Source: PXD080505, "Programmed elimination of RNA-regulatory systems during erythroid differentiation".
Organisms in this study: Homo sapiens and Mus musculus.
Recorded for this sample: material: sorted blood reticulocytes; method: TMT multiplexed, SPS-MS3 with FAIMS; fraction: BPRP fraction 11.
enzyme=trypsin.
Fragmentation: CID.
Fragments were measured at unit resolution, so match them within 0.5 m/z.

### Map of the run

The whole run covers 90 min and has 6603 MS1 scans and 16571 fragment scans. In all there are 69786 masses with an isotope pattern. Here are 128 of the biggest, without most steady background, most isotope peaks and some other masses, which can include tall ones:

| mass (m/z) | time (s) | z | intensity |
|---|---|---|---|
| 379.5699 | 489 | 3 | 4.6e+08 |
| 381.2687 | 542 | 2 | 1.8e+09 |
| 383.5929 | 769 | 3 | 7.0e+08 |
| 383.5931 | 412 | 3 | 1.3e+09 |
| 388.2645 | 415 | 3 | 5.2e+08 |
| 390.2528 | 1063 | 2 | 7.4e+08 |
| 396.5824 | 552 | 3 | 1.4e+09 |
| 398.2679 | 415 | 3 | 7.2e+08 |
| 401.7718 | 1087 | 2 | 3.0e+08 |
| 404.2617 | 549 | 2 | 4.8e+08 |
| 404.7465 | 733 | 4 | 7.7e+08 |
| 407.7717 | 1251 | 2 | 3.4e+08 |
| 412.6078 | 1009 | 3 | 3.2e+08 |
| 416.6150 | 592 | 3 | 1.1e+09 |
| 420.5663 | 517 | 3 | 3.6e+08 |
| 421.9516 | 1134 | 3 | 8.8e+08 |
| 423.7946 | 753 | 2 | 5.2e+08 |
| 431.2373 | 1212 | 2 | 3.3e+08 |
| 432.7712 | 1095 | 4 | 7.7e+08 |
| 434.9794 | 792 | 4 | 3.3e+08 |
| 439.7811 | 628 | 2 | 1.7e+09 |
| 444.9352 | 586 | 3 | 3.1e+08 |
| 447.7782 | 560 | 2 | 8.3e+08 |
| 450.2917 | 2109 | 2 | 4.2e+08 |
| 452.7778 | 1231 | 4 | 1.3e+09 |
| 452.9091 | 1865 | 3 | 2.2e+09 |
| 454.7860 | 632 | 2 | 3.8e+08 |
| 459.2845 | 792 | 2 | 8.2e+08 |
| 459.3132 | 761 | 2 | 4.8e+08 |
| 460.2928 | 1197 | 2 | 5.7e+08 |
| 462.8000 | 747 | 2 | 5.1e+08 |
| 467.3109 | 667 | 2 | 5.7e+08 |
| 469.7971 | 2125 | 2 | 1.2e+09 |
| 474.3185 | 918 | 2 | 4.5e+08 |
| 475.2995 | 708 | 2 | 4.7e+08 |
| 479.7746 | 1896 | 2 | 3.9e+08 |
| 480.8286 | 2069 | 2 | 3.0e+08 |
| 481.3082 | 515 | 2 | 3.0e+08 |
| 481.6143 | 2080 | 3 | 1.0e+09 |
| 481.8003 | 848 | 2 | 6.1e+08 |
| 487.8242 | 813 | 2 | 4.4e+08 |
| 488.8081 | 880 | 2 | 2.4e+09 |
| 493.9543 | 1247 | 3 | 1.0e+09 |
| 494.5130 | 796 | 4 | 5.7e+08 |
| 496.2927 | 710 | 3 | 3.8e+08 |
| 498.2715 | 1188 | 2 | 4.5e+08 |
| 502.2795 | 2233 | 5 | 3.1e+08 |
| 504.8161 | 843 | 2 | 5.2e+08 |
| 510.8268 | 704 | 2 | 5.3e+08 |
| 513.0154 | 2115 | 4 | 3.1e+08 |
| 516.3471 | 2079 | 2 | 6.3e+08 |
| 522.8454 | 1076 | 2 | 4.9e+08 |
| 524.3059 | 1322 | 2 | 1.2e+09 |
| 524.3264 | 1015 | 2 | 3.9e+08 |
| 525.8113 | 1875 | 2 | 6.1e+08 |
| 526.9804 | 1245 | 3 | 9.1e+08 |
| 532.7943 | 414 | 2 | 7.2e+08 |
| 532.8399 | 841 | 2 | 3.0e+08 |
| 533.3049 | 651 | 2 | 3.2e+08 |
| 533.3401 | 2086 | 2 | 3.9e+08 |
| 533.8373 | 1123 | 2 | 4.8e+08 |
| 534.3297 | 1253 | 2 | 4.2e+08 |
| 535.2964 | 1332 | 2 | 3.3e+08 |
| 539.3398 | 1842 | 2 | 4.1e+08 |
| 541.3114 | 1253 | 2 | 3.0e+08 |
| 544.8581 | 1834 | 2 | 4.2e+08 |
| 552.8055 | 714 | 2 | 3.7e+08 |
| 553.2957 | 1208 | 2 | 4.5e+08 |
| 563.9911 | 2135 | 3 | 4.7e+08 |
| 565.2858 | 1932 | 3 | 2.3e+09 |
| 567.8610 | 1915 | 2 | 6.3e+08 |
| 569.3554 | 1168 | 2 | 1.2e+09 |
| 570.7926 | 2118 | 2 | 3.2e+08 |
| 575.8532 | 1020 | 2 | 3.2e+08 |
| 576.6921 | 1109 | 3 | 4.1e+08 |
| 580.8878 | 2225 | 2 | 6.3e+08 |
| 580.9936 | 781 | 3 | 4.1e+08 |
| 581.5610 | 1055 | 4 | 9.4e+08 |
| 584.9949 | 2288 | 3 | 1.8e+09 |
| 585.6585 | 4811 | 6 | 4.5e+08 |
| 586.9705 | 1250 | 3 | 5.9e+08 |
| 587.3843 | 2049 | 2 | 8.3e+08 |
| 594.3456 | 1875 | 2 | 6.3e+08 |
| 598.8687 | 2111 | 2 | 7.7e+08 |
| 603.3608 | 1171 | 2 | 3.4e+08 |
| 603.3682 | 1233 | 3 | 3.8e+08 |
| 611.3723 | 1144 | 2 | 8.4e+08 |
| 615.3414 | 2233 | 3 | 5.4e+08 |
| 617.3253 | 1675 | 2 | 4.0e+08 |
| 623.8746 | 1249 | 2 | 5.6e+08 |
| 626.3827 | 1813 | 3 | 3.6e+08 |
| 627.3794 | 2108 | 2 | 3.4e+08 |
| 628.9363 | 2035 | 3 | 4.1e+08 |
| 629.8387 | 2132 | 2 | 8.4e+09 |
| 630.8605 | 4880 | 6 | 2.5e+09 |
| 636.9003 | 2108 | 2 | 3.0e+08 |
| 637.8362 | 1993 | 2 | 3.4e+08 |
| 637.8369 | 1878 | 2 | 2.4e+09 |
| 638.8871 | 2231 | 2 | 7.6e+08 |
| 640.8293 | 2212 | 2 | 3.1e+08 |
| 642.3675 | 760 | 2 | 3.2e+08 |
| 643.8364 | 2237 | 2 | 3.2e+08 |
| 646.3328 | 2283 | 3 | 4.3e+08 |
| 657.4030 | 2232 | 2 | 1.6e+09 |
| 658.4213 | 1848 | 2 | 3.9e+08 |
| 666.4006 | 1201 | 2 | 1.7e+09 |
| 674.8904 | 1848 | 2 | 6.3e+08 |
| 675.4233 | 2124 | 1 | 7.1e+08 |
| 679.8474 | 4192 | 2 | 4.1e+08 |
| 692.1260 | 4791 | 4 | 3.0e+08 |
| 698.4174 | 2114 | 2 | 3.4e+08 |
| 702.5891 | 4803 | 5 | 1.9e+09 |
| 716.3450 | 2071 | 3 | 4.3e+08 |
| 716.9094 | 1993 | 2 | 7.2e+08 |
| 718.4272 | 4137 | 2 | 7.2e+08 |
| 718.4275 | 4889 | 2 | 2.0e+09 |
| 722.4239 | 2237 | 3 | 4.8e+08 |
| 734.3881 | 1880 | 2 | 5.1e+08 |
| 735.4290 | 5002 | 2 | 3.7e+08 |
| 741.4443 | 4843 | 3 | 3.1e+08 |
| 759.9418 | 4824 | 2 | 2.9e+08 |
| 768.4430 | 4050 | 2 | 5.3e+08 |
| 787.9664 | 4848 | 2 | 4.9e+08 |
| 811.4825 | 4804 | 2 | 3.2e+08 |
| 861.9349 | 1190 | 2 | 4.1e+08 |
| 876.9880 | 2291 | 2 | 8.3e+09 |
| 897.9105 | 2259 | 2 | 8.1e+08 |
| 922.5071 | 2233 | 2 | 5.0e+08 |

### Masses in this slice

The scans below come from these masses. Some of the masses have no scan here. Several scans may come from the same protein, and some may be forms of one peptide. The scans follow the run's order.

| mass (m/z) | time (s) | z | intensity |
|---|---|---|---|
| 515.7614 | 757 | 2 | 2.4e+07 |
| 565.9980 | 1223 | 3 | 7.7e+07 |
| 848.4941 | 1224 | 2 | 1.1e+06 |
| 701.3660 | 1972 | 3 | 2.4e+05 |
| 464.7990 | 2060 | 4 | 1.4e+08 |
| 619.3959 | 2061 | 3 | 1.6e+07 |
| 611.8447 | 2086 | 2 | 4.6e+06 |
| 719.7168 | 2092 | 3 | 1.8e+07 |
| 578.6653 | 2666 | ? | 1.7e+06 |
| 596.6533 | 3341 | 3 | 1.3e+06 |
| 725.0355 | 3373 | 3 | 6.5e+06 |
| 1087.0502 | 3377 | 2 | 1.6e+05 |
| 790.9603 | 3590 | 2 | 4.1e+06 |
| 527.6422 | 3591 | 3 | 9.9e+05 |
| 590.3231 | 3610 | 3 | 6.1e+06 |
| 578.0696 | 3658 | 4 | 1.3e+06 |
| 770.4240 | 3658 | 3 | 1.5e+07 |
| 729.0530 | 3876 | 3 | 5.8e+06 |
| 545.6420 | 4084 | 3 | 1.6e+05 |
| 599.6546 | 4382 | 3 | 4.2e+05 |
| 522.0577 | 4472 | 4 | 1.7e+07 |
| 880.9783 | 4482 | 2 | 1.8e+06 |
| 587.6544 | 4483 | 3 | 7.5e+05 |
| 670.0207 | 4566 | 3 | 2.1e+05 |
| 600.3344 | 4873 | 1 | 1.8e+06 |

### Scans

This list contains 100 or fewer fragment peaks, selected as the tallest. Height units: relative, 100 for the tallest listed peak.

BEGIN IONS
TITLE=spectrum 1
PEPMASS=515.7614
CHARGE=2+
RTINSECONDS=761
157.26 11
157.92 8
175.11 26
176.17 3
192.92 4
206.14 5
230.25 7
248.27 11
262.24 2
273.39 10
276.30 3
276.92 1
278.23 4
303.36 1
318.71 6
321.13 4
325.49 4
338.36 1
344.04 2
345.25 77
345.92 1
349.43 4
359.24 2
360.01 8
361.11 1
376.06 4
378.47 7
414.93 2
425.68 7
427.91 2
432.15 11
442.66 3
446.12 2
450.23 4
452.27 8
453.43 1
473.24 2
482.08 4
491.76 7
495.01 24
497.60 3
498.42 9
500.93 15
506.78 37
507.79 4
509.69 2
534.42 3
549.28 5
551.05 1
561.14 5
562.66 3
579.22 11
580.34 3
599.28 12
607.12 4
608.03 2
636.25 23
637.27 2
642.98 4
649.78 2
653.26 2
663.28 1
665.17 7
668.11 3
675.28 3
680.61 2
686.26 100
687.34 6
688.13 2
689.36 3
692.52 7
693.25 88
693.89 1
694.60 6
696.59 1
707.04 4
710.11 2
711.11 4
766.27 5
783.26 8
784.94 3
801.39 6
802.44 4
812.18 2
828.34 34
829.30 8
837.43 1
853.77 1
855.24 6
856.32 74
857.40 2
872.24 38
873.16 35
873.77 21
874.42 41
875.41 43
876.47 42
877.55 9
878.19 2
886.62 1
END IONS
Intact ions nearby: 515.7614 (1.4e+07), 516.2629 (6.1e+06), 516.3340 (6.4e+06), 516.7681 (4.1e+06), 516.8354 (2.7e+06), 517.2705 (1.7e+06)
Peak labels: y1 +R (175.11), y4 +GGY (452.27), y5 +F (599.28), y6 +S (686.26), b1 +[TMT6plex]-D (345.25), b2 +S (432.15), b3 +F (579.22), b4 +G (636.25), b5 +G (693.25), b6 +Y (856.32), y2-NH3 (321.13), b3-H2O (561.14), b5-H2O (675.28), prec-H2O^2+ (506.78), y4 isotope (453.43), b3 isotope (580.34), b4 isotope (637.27), y6 isotope (687.34), b6 isotope (857.40)
Shortlist:
1. [TMT6plex]-DSFGGYR: almost certain, 98%
Protein: Ubiquitin carboxyl-terminal hydrolase 25 (Usp25, P57080)

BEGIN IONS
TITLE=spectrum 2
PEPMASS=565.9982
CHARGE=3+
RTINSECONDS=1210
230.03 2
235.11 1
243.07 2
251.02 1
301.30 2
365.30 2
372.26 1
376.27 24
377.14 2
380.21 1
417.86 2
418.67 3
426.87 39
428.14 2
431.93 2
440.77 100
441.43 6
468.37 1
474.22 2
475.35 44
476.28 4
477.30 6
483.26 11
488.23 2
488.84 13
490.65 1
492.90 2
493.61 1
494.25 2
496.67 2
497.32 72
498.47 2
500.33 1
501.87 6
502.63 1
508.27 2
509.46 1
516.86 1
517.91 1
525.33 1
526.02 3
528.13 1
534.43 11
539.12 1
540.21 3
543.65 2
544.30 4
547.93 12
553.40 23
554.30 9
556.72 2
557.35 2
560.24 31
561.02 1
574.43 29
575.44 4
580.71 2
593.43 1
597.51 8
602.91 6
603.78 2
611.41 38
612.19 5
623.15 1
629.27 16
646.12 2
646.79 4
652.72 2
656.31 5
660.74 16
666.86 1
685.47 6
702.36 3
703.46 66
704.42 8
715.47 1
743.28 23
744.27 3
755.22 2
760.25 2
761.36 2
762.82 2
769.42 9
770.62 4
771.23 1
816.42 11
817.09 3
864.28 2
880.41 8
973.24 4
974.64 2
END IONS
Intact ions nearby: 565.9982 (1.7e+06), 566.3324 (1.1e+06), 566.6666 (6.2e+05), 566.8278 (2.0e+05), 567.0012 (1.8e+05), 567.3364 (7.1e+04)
Peak labels: y1 +K[TMT6plex] (376.27), y2 +V (475.35), y3 +V (574.43), y4 +E (703.46), y5 +L (816.42), y6^2+ +H (477.30), y7^2+ +N (534.43), b4 (629.27), b5 +N (743.28), b6 +H (880.41), b6^2+ (440.77), b7^2+ +L (497.32), b9^2+ +EV (611.41), b10^2+ +V (660.74), y4-H2O (685.47), b3-NH3 (483.26), prec-H2O^3+ (560.24), y1 isotope (377.14), y2 isotope (476.28), y3 isotope (575.44), y4 isotope (704.42), b5 isotope (744.27)
Shortlist:
1. [TMT6plex]-AAQENHLEVVK[TMT6plex]: almost certain, 99%
Protein: Ankyrin-1 (Ank1, Q02357) (or a close relative)

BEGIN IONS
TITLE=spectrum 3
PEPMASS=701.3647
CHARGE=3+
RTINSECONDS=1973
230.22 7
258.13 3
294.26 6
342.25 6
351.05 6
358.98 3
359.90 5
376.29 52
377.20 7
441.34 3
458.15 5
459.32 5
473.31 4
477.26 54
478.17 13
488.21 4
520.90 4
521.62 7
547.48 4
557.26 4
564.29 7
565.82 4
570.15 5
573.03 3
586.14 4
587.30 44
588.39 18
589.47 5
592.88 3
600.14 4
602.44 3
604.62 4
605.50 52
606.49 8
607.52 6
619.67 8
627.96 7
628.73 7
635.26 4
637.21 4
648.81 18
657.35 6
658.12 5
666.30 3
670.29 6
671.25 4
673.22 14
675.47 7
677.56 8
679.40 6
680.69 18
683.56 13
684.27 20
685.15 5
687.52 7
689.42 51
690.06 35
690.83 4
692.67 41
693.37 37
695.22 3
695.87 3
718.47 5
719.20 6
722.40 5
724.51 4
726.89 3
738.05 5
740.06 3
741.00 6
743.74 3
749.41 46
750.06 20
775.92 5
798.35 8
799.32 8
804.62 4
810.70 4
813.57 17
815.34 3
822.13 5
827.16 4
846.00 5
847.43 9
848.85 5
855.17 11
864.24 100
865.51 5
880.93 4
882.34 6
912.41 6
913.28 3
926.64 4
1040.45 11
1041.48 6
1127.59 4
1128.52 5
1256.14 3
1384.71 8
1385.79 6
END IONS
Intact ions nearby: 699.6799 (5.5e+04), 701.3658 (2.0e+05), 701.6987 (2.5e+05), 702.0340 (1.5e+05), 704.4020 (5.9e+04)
Peak labels: y1 +K[TMT6plex] (376.29), y2 +T (477.26), y3 +Q (605.50), y4 +L (718.47), y5 +E (847.43), b3 +[TMT6plex]-EEF (635.26), b4 +Y (798.35), b5 +N (912.41), b6 +Q (1040.45), b7 +S (1127.59), b9 +QE (1384.71), b9^2+ (692.67), b10^2+ +L (749.41), b11^2+ +Q (813.57), b12^2+ +T (864.24), y2-H2O (459.32), b12-H2O^2+ (855.17), b9-H2O^2+ or b9-NH3^2+ (684.27), y11-NH3^2+ or y11-H2O^2+ (799.32), y1 isotope (377.20), y2 isotope (478.17), y3 isotope (606.49), b5 isotope (913.28), b6 isotope (1041.48), b9 isotope (1385.79)
Shortlist:
1. [TMT6plex]-EEFYNQSQELQTK[TMT6plex]: almost certain, 99%
Protein: Hamartin (Tsc1, Q9EP53)

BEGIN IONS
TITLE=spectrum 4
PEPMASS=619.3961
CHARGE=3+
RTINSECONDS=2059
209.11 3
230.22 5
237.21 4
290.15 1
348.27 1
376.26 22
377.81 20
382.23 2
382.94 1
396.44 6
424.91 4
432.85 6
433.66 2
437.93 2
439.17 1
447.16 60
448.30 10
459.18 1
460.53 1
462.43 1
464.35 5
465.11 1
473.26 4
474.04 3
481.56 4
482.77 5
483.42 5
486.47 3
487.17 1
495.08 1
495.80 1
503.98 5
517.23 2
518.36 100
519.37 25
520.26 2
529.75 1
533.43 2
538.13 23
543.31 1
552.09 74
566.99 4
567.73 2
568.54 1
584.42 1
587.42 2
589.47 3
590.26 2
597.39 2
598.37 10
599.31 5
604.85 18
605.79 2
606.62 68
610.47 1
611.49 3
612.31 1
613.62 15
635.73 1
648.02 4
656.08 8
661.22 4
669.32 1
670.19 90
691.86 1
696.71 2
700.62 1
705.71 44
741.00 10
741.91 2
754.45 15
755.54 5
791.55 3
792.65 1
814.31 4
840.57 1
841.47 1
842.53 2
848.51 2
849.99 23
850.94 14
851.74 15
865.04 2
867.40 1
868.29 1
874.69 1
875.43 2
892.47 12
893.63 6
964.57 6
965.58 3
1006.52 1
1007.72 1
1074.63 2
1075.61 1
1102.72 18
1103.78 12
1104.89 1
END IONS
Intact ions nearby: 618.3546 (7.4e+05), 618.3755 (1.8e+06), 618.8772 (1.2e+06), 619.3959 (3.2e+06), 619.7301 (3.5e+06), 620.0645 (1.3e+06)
Peak labels: y1 +K[TMT6plex] (376.26), y3 +AA (518.36), y5 +HV (754.45), y5^2+ (377.81), y7 +PL (964.57), y7^2+ (482.77), y8^2+ +T (533.43), y9^2+ +F (606.62), b1 +[TMT6plex]-K[TMT6plex] (587.42), b3 +GF (791.55), b3^2+ (396.44), b4 +T (892.47), b6 +PL (1102.72), b6^2+ (552.09), b8^2+ +HV (670.19), b9^2+ +A (705.71), b10^2+ +A (741.00), y2 or b8^3+ (447.16), prec-H2O^3+ (613.62), y3 isotope (519.37), y5 isotope (755.54), b3 isotope (792.65), b4 isotope (893.63), y7 isotope (965.58), b6 isotope (1103.78)
Shortlist:
1. [TMT6plex]-K[TMT6plex]GFTPLHVAAK[TMT6plex]: almost certain, 99%
Protein: Ankyrin-1 (Ank1, Q02357) (or a close relative)

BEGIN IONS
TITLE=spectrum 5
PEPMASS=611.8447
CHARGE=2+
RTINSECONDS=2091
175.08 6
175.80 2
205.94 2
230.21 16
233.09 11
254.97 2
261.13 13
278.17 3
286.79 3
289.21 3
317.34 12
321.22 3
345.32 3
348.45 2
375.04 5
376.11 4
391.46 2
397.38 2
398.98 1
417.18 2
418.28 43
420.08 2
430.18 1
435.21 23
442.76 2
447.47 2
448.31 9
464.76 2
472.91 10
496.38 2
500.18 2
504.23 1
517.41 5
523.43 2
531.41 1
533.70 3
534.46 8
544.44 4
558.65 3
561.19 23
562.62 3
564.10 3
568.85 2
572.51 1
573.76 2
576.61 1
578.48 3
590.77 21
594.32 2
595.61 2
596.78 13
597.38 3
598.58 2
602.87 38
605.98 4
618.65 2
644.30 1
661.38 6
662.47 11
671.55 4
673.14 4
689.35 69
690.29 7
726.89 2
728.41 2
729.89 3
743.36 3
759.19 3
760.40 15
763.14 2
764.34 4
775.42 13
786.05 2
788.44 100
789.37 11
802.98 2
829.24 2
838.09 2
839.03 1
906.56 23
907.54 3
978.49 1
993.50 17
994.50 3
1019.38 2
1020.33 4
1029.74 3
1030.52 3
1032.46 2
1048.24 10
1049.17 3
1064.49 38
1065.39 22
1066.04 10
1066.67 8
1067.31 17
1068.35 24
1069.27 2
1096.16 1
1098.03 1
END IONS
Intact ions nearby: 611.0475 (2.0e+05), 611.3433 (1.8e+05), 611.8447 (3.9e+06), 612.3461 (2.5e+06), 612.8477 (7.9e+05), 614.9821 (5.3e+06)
Peak labels: y1 +R (175.08), y3 +PY (435.21), y4 +V (534.46), y5 +Q (662.47), y6 +I (775.42), y7 +M (906.56), b1 +[TMT6plex]-S (317.34), b2 +M (448.31), b3 +I (561.19), b4 +Q (689.35), b5 +V (788.44), y2-NH3 (321.22), y3-NH3 (418.28), a1 (289.21), a4 (661.38), a5 (760.40), prec-H2O^2+ (602.87), b4 isotope (690.29), b5 isotope (789.37), y7 isotope (907.54)
Shortlist:
1. [TMT6plex]-SMIQVPYR: almost certain, 99%
Protein: Ubiquitin carboxyl-terminal hydrolase 25 (Usp25, P57080)

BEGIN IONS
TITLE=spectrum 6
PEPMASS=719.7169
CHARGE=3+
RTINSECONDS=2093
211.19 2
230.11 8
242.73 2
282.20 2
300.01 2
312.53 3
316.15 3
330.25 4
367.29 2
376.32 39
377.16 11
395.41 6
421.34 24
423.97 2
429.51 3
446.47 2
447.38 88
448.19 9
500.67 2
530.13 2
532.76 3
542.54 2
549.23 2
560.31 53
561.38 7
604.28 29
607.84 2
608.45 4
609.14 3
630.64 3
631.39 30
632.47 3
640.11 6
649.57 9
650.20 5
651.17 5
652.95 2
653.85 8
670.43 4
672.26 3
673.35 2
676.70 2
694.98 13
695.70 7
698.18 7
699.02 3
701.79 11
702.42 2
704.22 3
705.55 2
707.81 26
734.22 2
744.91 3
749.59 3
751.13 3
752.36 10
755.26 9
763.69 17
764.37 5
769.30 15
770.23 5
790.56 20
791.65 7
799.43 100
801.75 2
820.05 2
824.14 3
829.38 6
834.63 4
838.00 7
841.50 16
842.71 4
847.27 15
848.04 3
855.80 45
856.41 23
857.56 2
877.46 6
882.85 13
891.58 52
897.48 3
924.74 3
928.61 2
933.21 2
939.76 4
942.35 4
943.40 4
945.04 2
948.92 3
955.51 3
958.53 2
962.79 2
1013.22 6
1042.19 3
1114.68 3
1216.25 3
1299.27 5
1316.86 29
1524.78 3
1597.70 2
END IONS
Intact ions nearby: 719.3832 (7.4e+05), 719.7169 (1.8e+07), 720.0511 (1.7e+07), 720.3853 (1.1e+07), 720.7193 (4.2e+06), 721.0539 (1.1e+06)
Peak labels: y1 +K[TMT6plex] (376.32), y2 +A (447.38), y3 +I (560.31), y4 +A (631.39), y6 +PL (841.50), y6^2+ (421.34), y12^2+ (694.98), b4 (330.25), b7 +PNE (670.43), b8 +V (769.30), b9 +S (856.41), b15^2+ (707.81), b16^2+ +L (763.69), b17 +A (1597.70), b17^2+ (799.43), b18^2+ +I (855.80), b19^2+ +A (891.58), b8-NH3 (752.36), b17-H2O^2+ (790.56), b16-H2O^2+ or b16-NH3^2+ (755.26), b19-H2O^2+ or b19-NH3^2+ (882.85), y1 isotope (377.16), y2 isotope (448.19), y3 isotope (561.38), y4 isotope (632.47), b8 isotope (770.23), b9 isotope (857.56)
Shortlist:
1. NGASPNEVSSNGTTPLAIAK[TMT6plex]: almost certain, 99%
Protein: Ankyrin-1 (Ank1, Q02357)

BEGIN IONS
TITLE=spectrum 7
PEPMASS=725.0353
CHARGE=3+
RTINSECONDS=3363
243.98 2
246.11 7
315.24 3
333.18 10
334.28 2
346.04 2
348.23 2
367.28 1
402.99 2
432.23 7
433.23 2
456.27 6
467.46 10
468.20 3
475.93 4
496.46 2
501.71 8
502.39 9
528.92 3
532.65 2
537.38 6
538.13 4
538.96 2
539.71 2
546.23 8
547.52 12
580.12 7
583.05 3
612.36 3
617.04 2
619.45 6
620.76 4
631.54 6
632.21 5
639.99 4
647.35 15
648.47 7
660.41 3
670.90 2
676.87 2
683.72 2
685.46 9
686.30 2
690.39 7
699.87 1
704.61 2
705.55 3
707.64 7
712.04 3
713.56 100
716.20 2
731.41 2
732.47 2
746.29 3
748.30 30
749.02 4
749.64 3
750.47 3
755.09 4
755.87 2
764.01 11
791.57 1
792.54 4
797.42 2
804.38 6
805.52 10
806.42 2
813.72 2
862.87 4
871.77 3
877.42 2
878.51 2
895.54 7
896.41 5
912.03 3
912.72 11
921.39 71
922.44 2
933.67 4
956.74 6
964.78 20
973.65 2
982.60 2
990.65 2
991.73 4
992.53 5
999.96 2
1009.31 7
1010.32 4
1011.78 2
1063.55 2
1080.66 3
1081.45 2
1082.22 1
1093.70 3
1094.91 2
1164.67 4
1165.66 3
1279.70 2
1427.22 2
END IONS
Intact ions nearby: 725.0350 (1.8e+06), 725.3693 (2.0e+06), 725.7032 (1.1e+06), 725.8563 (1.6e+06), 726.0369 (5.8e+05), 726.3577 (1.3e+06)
Peak labels: y2 +AR (246.11), y3 +S (333.18), y4 +V (432.23), y5 +N (546.23), y6 +T (647.35), y7 +T (748.30), y8 +F (895.54), y11^2+ +C[Carbamidomethyl]AN (620.76), y12^2+ +E (685.46), b2 +[TMT6plex]-LI (456.27), b3 +Y (619.45), b4 +A (690.39), b5 +N (804.38), b6^2+ +E (467.46), b7^2+ +C[Carbamidomethyl] (547.52), b8 +A (1164.67), b10^2+ +NF (713.56), b11^2+ +T (764.01), b14^2+ +TNV (921.39), b15^2+ +S (964.78), b12-H2O^2+ (805.52), y4 isotope (433.23), y6 isotope (648.47), b8 isotope (1165.66)
Shortlist:
1. [TMT6plex]-LIYANEC[Carbamidomethyl]ANFTTNVSAR: almost certain, 99%
Protein: Ankyrin-1 (Ank1, Q02357)

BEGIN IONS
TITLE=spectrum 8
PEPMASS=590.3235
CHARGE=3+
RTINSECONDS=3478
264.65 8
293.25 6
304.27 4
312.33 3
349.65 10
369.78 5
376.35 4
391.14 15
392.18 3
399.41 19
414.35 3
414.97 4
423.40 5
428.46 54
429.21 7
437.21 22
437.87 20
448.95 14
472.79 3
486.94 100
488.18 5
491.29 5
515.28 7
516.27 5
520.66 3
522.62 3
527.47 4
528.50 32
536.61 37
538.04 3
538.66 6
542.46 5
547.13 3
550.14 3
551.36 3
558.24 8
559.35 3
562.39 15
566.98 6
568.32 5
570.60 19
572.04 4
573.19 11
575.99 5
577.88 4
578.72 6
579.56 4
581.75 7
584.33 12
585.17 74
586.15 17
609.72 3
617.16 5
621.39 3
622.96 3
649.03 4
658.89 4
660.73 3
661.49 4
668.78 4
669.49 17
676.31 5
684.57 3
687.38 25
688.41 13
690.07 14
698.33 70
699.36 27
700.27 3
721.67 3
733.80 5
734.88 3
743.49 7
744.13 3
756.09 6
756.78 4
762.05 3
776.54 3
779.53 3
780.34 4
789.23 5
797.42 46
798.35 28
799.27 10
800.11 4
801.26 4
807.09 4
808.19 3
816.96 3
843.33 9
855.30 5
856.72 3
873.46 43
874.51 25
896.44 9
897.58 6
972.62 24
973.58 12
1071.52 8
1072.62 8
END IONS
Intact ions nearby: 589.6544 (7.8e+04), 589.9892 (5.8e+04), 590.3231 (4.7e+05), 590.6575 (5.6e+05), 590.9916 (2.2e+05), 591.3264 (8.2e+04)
Peak labels: y3 +SER (391.14), y4^2+ +H (264.65), y5 +G (585.17), y6 +L (698.33), y6^2+ (349.65), y7 +V (797.42), y7^2+ (399.41), y8 +V (896.44), y8^2+ (448.95), b3 +[TMT6plex]-DLG (515.28), b5 +AT (687.38), b6 +W (873.46), b7 +V (972.62), b7^2+ (486.94), b8 +V (1071.52), b8^2+ (536.61), b11^2+ +LGH (690.07), y3 isotope (392.18), y5 isotope (586.15), b5 isotope (688.41), y6 isotope (699.36), y7 isotope (798.35), b6 isotope (874.51), y8 isotope (897.58), b7 isotope (973.58)
Shortlist:
1. [TMT6plex]-DLGATWVVLGHSER: almost certain, 99%
Protein: Triosephosphate isomerase (Tpi1, P17751)

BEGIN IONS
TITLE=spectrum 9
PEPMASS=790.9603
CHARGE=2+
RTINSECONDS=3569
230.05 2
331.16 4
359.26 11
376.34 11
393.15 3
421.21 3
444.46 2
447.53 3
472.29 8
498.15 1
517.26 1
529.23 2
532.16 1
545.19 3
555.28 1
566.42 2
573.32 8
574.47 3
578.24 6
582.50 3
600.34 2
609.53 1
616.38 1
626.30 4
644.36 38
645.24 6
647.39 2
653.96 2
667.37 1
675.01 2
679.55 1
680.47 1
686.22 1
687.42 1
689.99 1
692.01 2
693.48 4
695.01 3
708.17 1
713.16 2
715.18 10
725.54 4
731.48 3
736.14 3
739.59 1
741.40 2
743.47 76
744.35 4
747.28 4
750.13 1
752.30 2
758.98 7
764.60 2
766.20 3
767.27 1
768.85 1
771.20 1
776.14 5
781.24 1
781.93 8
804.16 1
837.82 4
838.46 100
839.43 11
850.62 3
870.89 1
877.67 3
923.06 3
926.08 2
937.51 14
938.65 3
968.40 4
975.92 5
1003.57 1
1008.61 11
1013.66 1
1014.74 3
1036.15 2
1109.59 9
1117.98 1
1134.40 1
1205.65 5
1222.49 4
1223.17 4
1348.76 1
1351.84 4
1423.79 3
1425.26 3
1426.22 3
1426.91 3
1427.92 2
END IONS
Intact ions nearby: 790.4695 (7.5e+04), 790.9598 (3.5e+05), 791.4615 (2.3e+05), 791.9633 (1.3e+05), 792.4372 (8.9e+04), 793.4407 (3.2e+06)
Peak labels: y1 +K[TMT6plex] (376.34), y3 +MA (578.24), y5 +PY (838.46), y6 +V (937.51), y7 +A (1008.61), y8 +T (1109.59), b2 +[TMT6plex]-EL (472.29), b3 +T (573.32), b4 +A (644.36), b5 +V (743.47), b7 +PY (1003.57), b4-H2O (626.30), b5-H2O (725.54), a1 (331.16), b1 or y1-NH3 (359.26), prec-H2O^2+ (781.93), b3 isotope (574.47), b4 isotope (645.24), b5 isotope (744.35), y5 isotope (839.43), y6 isotope (938.65)
Shortlist:
1. [TMT6plex]-ELTAVPYMAK[TMT6plex]: almost certain, 99%
Protein: Ankyrin-1 (Ank1, Q02357)

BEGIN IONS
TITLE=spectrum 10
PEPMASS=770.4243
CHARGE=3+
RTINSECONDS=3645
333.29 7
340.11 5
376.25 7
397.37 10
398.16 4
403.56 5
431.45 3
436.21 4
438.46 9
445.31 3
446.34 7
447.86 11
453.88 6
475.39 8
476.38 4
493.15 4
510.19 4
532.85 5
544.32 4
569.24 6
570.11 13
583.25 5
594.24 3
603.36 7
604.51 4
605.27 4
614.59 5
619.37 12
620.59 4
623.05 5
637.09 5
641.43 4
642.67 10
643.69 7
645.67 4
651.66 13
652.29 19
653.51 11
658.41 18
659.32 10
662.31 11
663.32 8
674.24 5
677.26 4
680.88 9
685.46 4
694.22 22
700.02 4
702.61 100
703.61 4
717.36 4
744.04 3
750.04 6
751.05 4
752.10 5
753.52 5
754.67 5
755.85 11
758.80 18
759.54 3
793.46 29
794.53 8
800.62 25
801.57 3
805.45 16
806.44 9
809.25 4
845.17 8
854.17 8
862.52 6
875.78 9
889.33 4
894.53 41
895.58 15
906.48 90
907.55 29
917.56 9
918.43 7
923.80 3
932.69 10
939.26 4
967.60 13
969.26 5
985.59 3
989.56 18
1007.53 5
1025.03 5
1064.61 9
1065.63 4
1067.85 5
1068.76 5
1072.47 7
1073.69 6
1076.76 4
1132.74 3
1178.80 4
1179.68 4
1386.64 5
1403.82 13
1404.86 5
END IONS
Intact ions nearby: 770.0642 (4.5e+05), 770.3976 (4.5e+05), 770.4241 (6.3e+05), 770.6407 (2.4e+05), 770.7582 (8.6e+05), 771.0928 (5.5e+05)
Peak labels: y3 +ASR (333.29), y4 +I (446.34), y5 +H (583.25), y7 +PL (793.46), y7^2+ (397.37), y8 +T (894.53), y8^2+ (447.86), y9 +I (1007.53), y10 +G (1064.61), y10^2+ (532.85), y11 +N (1178.80), y13 +PQ (1403.82), y13^2+ (702.61), b3 +[TMT6plex]-GAS (445.31), b4 +V (544.32), b5 +N (658.41), b6 +F (805.45), b7 +T (906.48), b11^2+ (652.29), b13^2+ +IT (758.80), b16^2+ +PLH (932.69), y18-H2O^2+ (967.60), b8-H2O (985.59), y7 isotope (794.53), b6 isotope (806.44), y8 isotope (895.58), b7 isotope (907.55), y10 isotope (1065.63), y11 isotope (1179.68), y13 isotope (1404.86)
Shortlist:
1. [TMT6plex]-GASVNFTPQNGITPLHIASR: almost certain, 99%
Protein: Ankyrin-1 (Ank1, Q02357)

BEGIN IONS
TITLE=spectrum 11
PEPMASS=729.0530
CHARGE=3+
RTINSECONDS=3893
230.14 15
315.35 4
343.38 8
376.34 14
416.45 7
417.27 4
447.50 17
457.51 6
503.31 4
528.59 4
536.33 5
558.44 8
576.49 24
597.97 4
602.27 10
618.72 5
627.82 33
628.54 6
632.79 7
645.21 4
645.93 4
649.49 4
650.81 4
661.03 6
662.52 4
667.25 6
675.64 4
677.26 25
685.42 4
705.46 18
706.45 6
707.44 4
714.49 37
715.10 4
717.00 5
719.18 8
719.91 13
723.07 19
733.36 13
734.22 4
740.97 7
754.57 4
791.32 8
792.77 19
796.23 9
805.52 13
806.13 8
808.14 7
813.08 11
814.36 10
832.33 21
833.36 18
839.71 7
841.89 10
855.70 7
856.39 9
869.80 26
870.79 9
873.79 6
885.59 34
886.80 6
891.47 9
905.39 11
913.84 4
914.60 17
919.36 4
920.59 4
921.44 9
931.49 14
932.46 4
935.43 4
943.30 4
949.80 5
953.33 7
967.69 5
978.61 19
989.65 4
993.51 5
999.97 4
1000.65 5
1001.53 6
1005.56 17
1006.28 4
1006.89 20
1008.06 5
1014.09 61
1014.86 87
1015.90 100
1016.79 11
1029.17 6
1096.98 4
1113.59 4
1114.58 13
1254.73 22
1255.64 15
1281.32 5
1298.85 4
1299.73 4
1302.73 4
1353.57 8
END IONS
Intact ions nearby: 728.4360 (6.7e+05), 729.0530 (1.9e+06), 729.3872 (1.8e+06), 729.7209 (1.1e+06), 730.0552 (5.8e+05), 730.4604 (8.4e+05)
Peak labels: y1 +K[TMT6plex] (376.34), y2 +A (447.50), y3 +E (576.49), y4 +E (705.46), y5 +E[Cation:Na] (856.39), y9 (1254.73), y9^2+ (627.82), y10^2+ +V (677.26), y12^2+ +MV (792.77), y13^2+ +V (841.89), y14^2+ +S (885.59), b2 +[TMT6plex]-GE (416.45), b3 +S (503.31), b4 +V (602.27), b5 +M (733.36), b6 +V (832.33), b7 +V (931.49), b12^2+ (740.97), b13^2+ +E (805.52), b14^2+ +E (869.80), b15^2+ +A (905.39), y3-H2O (558.44), b6-H2O (814.36), prec-H2O^3+ (723.07), y4 isotope (706.45), b5 isotope (734.22), b7 isotope (932.46), y9 isotope (1255.64)
Shortlist:
1. [TMT6plex]-GESVMVVPTLSEEEAK[TMT6plex] with a sodium ion in place of a proton (+21.982 Da) (unlocalised): highly likely, 90%
Protein: Peroxiredoxin-6 (Prdx6, O08709)

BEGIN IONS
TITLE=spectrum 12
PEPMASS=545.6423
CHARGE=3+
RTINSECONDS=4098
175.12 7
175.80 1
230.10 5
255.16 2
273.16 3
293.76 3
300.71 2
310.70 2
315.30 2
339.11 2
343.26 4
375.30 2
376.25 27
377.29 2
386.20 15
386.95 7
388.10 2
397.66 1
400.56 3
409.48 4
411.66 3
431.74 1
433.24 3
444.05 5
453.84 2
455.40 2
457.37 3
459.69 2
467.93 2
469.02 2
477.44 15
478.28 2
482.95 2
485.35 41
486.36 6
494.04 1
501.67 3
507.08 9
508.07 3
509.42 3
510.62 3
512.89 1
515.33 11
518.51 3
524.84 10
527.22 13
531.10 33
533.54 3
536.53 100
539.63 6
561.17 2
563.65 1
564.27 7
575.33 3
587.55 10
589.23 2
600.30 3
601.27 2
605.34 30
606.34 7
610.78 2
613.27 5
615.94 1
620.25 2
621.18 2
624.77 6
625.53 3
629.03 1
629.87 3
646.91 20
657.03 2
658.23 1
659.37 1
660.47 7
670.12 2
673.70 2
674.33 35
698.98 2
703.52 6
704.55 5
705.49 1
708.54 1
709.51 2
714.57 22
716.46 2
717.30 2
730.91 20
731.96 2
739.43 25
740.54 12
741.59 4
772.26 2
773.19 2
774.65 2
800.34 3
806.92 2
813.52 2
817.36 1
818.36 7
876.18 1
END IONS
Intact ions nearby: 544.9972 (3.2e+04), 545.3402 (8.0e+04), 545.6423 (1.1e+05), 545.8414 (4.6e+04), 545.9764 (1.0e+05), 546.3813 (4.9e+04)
Peak labels: none
Shortlist: none found

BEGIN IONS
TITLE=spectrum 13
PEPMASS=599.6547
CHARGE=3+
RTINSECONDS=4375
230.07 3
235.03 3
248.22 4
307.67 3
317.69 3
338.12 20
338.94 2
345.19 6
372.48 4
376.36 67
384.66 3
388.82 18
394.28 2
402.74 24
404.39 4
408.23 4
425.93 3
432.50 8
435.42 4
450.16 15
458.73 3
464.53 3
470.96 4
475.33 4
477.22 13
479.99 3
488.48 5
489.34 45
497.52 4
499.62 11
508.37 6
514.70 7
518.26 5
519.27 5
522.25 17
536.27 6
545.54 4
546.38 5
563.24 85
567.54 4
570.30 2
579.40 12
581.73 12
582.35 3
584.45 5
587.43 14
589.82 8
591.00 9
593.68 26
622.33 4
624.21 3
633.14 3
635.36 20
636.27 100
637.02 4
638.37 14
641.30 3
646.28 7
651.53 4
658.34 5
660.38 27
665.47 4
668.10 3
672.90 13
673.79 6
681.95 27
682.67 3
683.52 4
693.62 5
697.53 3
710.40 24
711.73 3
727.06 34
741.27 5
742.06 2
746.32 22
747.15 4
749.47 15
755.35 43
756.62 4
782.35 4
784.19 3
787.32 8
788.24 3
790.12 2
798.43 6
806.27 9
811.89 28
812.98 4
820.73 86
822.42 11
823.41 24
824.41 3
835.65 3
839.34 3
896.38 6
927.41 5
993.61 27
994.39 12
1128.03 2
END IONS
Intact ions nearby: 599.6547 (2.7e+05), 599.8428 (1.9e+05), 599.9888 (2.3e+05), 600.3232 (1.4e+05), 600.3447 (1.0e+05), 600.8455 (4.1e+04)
Peak labels: y4 (522.25), y5 +L (635.36), y6 +F (782.35), y7 +G (839.34), y8 +G (896.38), y9 +P (993.61), y13^2+ (727.06), b1 +[TMT6plex]-D (345.19), b4^2+ +SSR (338.12), b5^2+ +E (402.74), b9^2+ (581.73), b10^2+ +L (638.37), b11^2+ +S (681.95), b12^2+ +F (755.35), b13^2+ +L (811.89), y7-NH3 (822.42), b5-NH3 (787.32), b11-H2O^2+ (672.90), b12-H2O^2+ (746.32), prec-H2O^3+ (593.68), b5-NH3 isotope (788.24)
Shortlist:
1. [TMT6plex]-DSSREPGGFLSFLR: almost certain, 99%
Protein: Ankyrin-1 (Ank1, Q02357)

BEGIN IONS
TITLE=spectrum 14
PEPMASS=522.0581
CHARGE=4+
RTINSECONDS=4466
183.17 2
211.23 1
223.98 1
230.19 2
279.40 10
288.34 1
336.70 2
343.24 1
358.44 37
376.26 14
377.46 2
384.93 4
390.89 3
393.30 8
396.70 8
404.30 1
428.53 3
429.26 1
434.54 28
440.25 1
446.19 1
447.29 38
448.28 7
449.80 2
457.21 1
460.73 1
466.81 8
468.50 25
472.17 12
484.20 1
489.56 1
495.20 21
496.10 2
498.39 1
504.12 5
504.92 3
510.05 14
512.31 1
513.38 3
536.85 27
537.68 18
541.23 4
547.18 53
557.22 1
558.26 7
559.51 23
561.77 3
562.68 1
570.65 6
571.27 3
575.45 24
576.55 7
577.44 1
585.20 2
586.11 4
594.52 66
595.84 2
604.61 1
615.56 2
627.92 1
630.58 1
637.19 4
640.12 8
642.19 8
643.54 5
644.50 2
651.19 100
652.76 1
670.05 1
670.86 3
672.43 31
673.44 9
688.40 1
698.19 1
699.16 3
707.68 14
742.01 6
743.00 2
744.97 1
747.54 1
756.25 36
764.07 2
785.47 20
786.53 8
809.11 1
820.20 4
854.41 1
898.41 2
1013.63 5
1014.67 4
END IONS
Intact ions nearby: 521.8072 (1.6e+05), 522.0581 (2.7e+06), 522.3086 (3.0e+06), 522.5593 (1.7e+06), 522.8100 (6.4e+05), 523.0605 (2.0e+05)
Peak labels: none
Shortlist: unknown

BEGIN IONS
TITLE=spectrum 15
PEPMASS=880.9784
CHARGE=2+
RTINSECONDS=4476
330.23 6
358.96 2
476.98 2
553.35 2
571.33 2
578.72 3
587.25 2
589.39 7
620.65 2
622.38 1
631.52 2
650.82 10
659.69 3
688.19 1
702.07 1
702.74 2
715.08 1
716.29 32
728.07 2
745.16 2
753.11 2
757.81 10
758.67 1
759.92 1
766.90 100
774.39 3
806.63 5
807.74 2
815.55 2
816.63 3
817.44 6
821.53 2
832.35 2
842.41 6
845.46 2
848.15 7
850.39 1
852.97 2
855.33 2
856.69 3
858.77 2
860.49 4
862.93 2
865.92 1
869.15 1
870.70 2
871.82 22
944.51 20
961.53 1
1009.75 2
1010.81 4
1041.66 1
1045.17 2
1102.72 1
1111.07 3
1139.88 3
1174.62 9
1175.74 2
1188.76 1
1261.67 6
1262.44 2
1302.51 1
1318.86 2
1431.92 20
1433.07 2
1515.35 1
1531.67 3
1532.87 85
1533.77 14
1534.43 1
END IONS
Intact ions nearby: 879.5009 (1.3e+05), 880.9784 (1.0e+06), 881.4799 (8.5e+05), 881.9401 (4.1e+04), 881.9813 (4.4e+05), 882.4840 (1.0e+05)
Peak labels: y3 +TPL (330.23), y7 (716.29), b6 (774.39), b8 +AV (944.51), b10 +TE (1174.62), b11 +S (1261.67), b12 +G (1318.86), b13 +L (1431.92), b14 +T (1532.87), prec-H2O^2+ (871.82), b10 isotope (1175.74), b13 isotope (1433.07), b14 isotope (1533.77)
Shortlist:
1. [TMT6plex]-TGASIDAVTESGLTPL: almost certain, 99%
Protein: Ankyrin-1 (Ank1, Q02357)

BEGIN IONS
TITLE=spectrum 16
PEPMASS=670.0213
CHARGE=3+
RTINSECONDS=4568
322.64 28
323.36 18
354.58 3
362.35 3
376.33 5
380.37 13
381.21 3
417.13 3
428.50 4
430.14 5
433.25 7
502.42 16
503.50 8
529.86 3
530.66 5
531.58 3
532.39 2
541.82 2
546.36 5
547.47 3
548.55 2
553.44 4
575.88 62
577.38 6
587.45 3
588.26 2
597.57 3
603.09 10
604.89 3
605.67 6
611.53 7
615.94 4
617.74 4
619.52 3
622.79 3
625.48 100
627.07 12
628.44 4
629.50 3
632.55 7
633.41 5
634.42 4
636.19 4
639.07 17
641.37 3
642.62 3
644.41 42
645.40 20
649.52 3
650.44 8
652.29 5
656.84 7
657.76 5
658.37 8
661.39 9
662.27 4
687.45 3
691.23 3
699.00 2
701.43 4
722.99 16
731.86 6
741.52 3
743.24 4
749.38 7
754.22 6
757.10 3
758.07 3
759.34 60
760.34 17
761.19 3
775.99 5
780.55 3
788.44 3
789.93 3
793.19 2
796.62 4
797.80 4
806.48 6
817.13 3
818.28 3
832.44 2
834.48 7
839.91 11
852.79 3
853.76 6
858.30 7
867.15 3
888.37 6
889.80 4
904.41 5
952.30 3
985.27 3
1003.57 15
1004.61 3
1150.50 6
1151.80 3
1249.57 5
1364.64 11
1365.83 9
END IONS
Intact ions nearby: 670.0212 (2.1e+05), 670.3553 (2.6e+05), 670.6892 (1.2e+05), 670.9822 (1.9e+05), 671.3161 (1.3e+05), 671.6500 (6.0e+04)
Peak labels: y1 +K[TMT6plex] (376.33), y2 +G (433.25), y4 +PN (644.41), y4^2+ (322.64), b6 (888.37), b7 +D (1003.57), b7^2+ (502.42), b8 +F (1150.50), b8^2+ (575.88), b10 +VD (1364.64), y5^2+ or b5^2+ (380.37), y9^2+ or b9^2+ (625.48), y5 or b5 (759.34), y4 isotope (645.40), b7 isotope (1004.61), b10 isotope (1365.83)
Shortlist:
1. [TMT6plex]-AMVEVEDFVDPNGK[TMT6plex]: almost certain, 99%
Protein: Golgi-specific brefeldin A-resistance guanine nucleotide exchange factor 1 (Gbf1, Q6DFZ1)

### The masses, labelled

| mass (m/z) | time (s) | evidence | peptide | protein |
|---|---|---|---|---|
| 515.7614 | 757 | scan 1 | [TMT6plex]-DSFGGYR | Usp25 |
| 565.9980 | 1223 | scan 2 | [TMT6plex]-AAQENHLEVVK[TMT6plex] | Ank1 (or a close relative) |
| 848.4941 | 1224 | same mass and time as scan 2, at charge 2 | [TMT6plex]-AAQENHLEVVK[TMT6plex] | Ank1 (or a close relative) |
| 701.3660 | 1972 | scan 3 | [TMT6plex]-EEFYNQSQELQTK[TMT6plex] | Tsc1 |
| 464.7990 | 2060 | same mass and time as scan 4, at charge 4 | [TMT6plex]-K[TMT6plex]GFTPLHVAAK[TMT6plex] | Ank1 (or a close relative) |
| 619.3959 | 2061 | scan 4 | [TMT6plex]-K[TMT6plex]GFTPLHVAAK[TMT6plex] | Ank1 (or a close relative) |
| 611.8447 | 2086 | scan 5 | [TMT6plex]-SMIQVPYR | Usp25 |
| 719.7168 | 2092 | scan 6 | NGASPNEVSSNGTTPLAIAK[TMT6plex] | Ank1 |
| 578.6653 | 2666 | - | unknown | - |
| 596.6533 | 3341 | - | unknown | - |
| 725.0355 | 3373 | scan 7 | [TMT6plex]-LIYANEC[Carbamidomethyl]ANFTTNVSAR | Ank1 |
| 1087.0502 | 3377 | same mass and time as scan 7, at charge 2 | [TMT6plex]-LIYANEC[Carbamidomethyl]ANFTTNVSAR | Ank1 |
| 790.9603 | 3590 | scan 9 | [TMT6plex]-ELTAVPYMAK[TMT6plex] | Ank1 |
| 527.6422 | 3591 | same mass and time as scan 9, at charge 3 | [TMT6plex]-ELTAVPYMAK[TMT6plex] | Ank1 |
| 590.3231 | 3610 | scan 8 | [TMT6plex]-DLGATWVVLGHSER | Tpi1 |
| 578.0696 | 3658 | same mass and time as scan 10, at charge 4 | [TMT6plex]-GASVNFTPQNGITPLHIASR | Ank1 |
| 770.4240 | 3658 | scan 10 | [TMT6plex]-GASVNFTPQNGITPLHIASR | Ank1 |
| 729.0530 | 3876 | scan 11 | [TMT6plex]-GESVMVVPTLSEEEAK[TMT6plex] and a sodium ion in place of a proton (+21.982 Da), position not fixed by the fragments | Prdx6 |
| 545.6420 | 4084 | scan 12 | unknown | - |
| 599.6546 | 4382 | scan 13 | [TMT6plex]-DSSREPGGFLSFLR | Ank1 |
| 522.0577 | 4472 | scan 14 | unknown | - |
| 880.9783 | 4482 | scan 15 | [TMT6plex]-TGASIDAVTESGLTPL | Ank1 |
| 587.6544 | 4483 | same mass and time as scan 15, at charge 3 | [TMT6plex]-TGASIDAVTESGLTPL | Ank1 |
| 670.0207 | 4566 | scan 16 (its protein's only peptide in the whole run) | [TMT6plex]-AMVEVEDFVDPNGK[TMT6plex] | Gbf1 (rests on one peptide) |
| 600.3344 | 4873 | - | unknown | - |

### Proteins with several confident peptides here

- Scans 1 and 5: 2 peptides of Ubiquitin carboxyl-terminal hydrolase 25 (Usp25, P57080). These scans cover residues 586-593 and 640-646 of its 1055 residues.
- Scans 2, 4, 6, 7, 9, 10, 13 and 15: 8 peptides of Ankyrin-1 (Ank1, Q02357). These scans cover residues 114-124, 225-244, 389-404, 531-541, 752-771, 1190-1206, 1228-1237 and 1327-1340 of its 1862 residues. 2 of the peptides could also come from a close relative.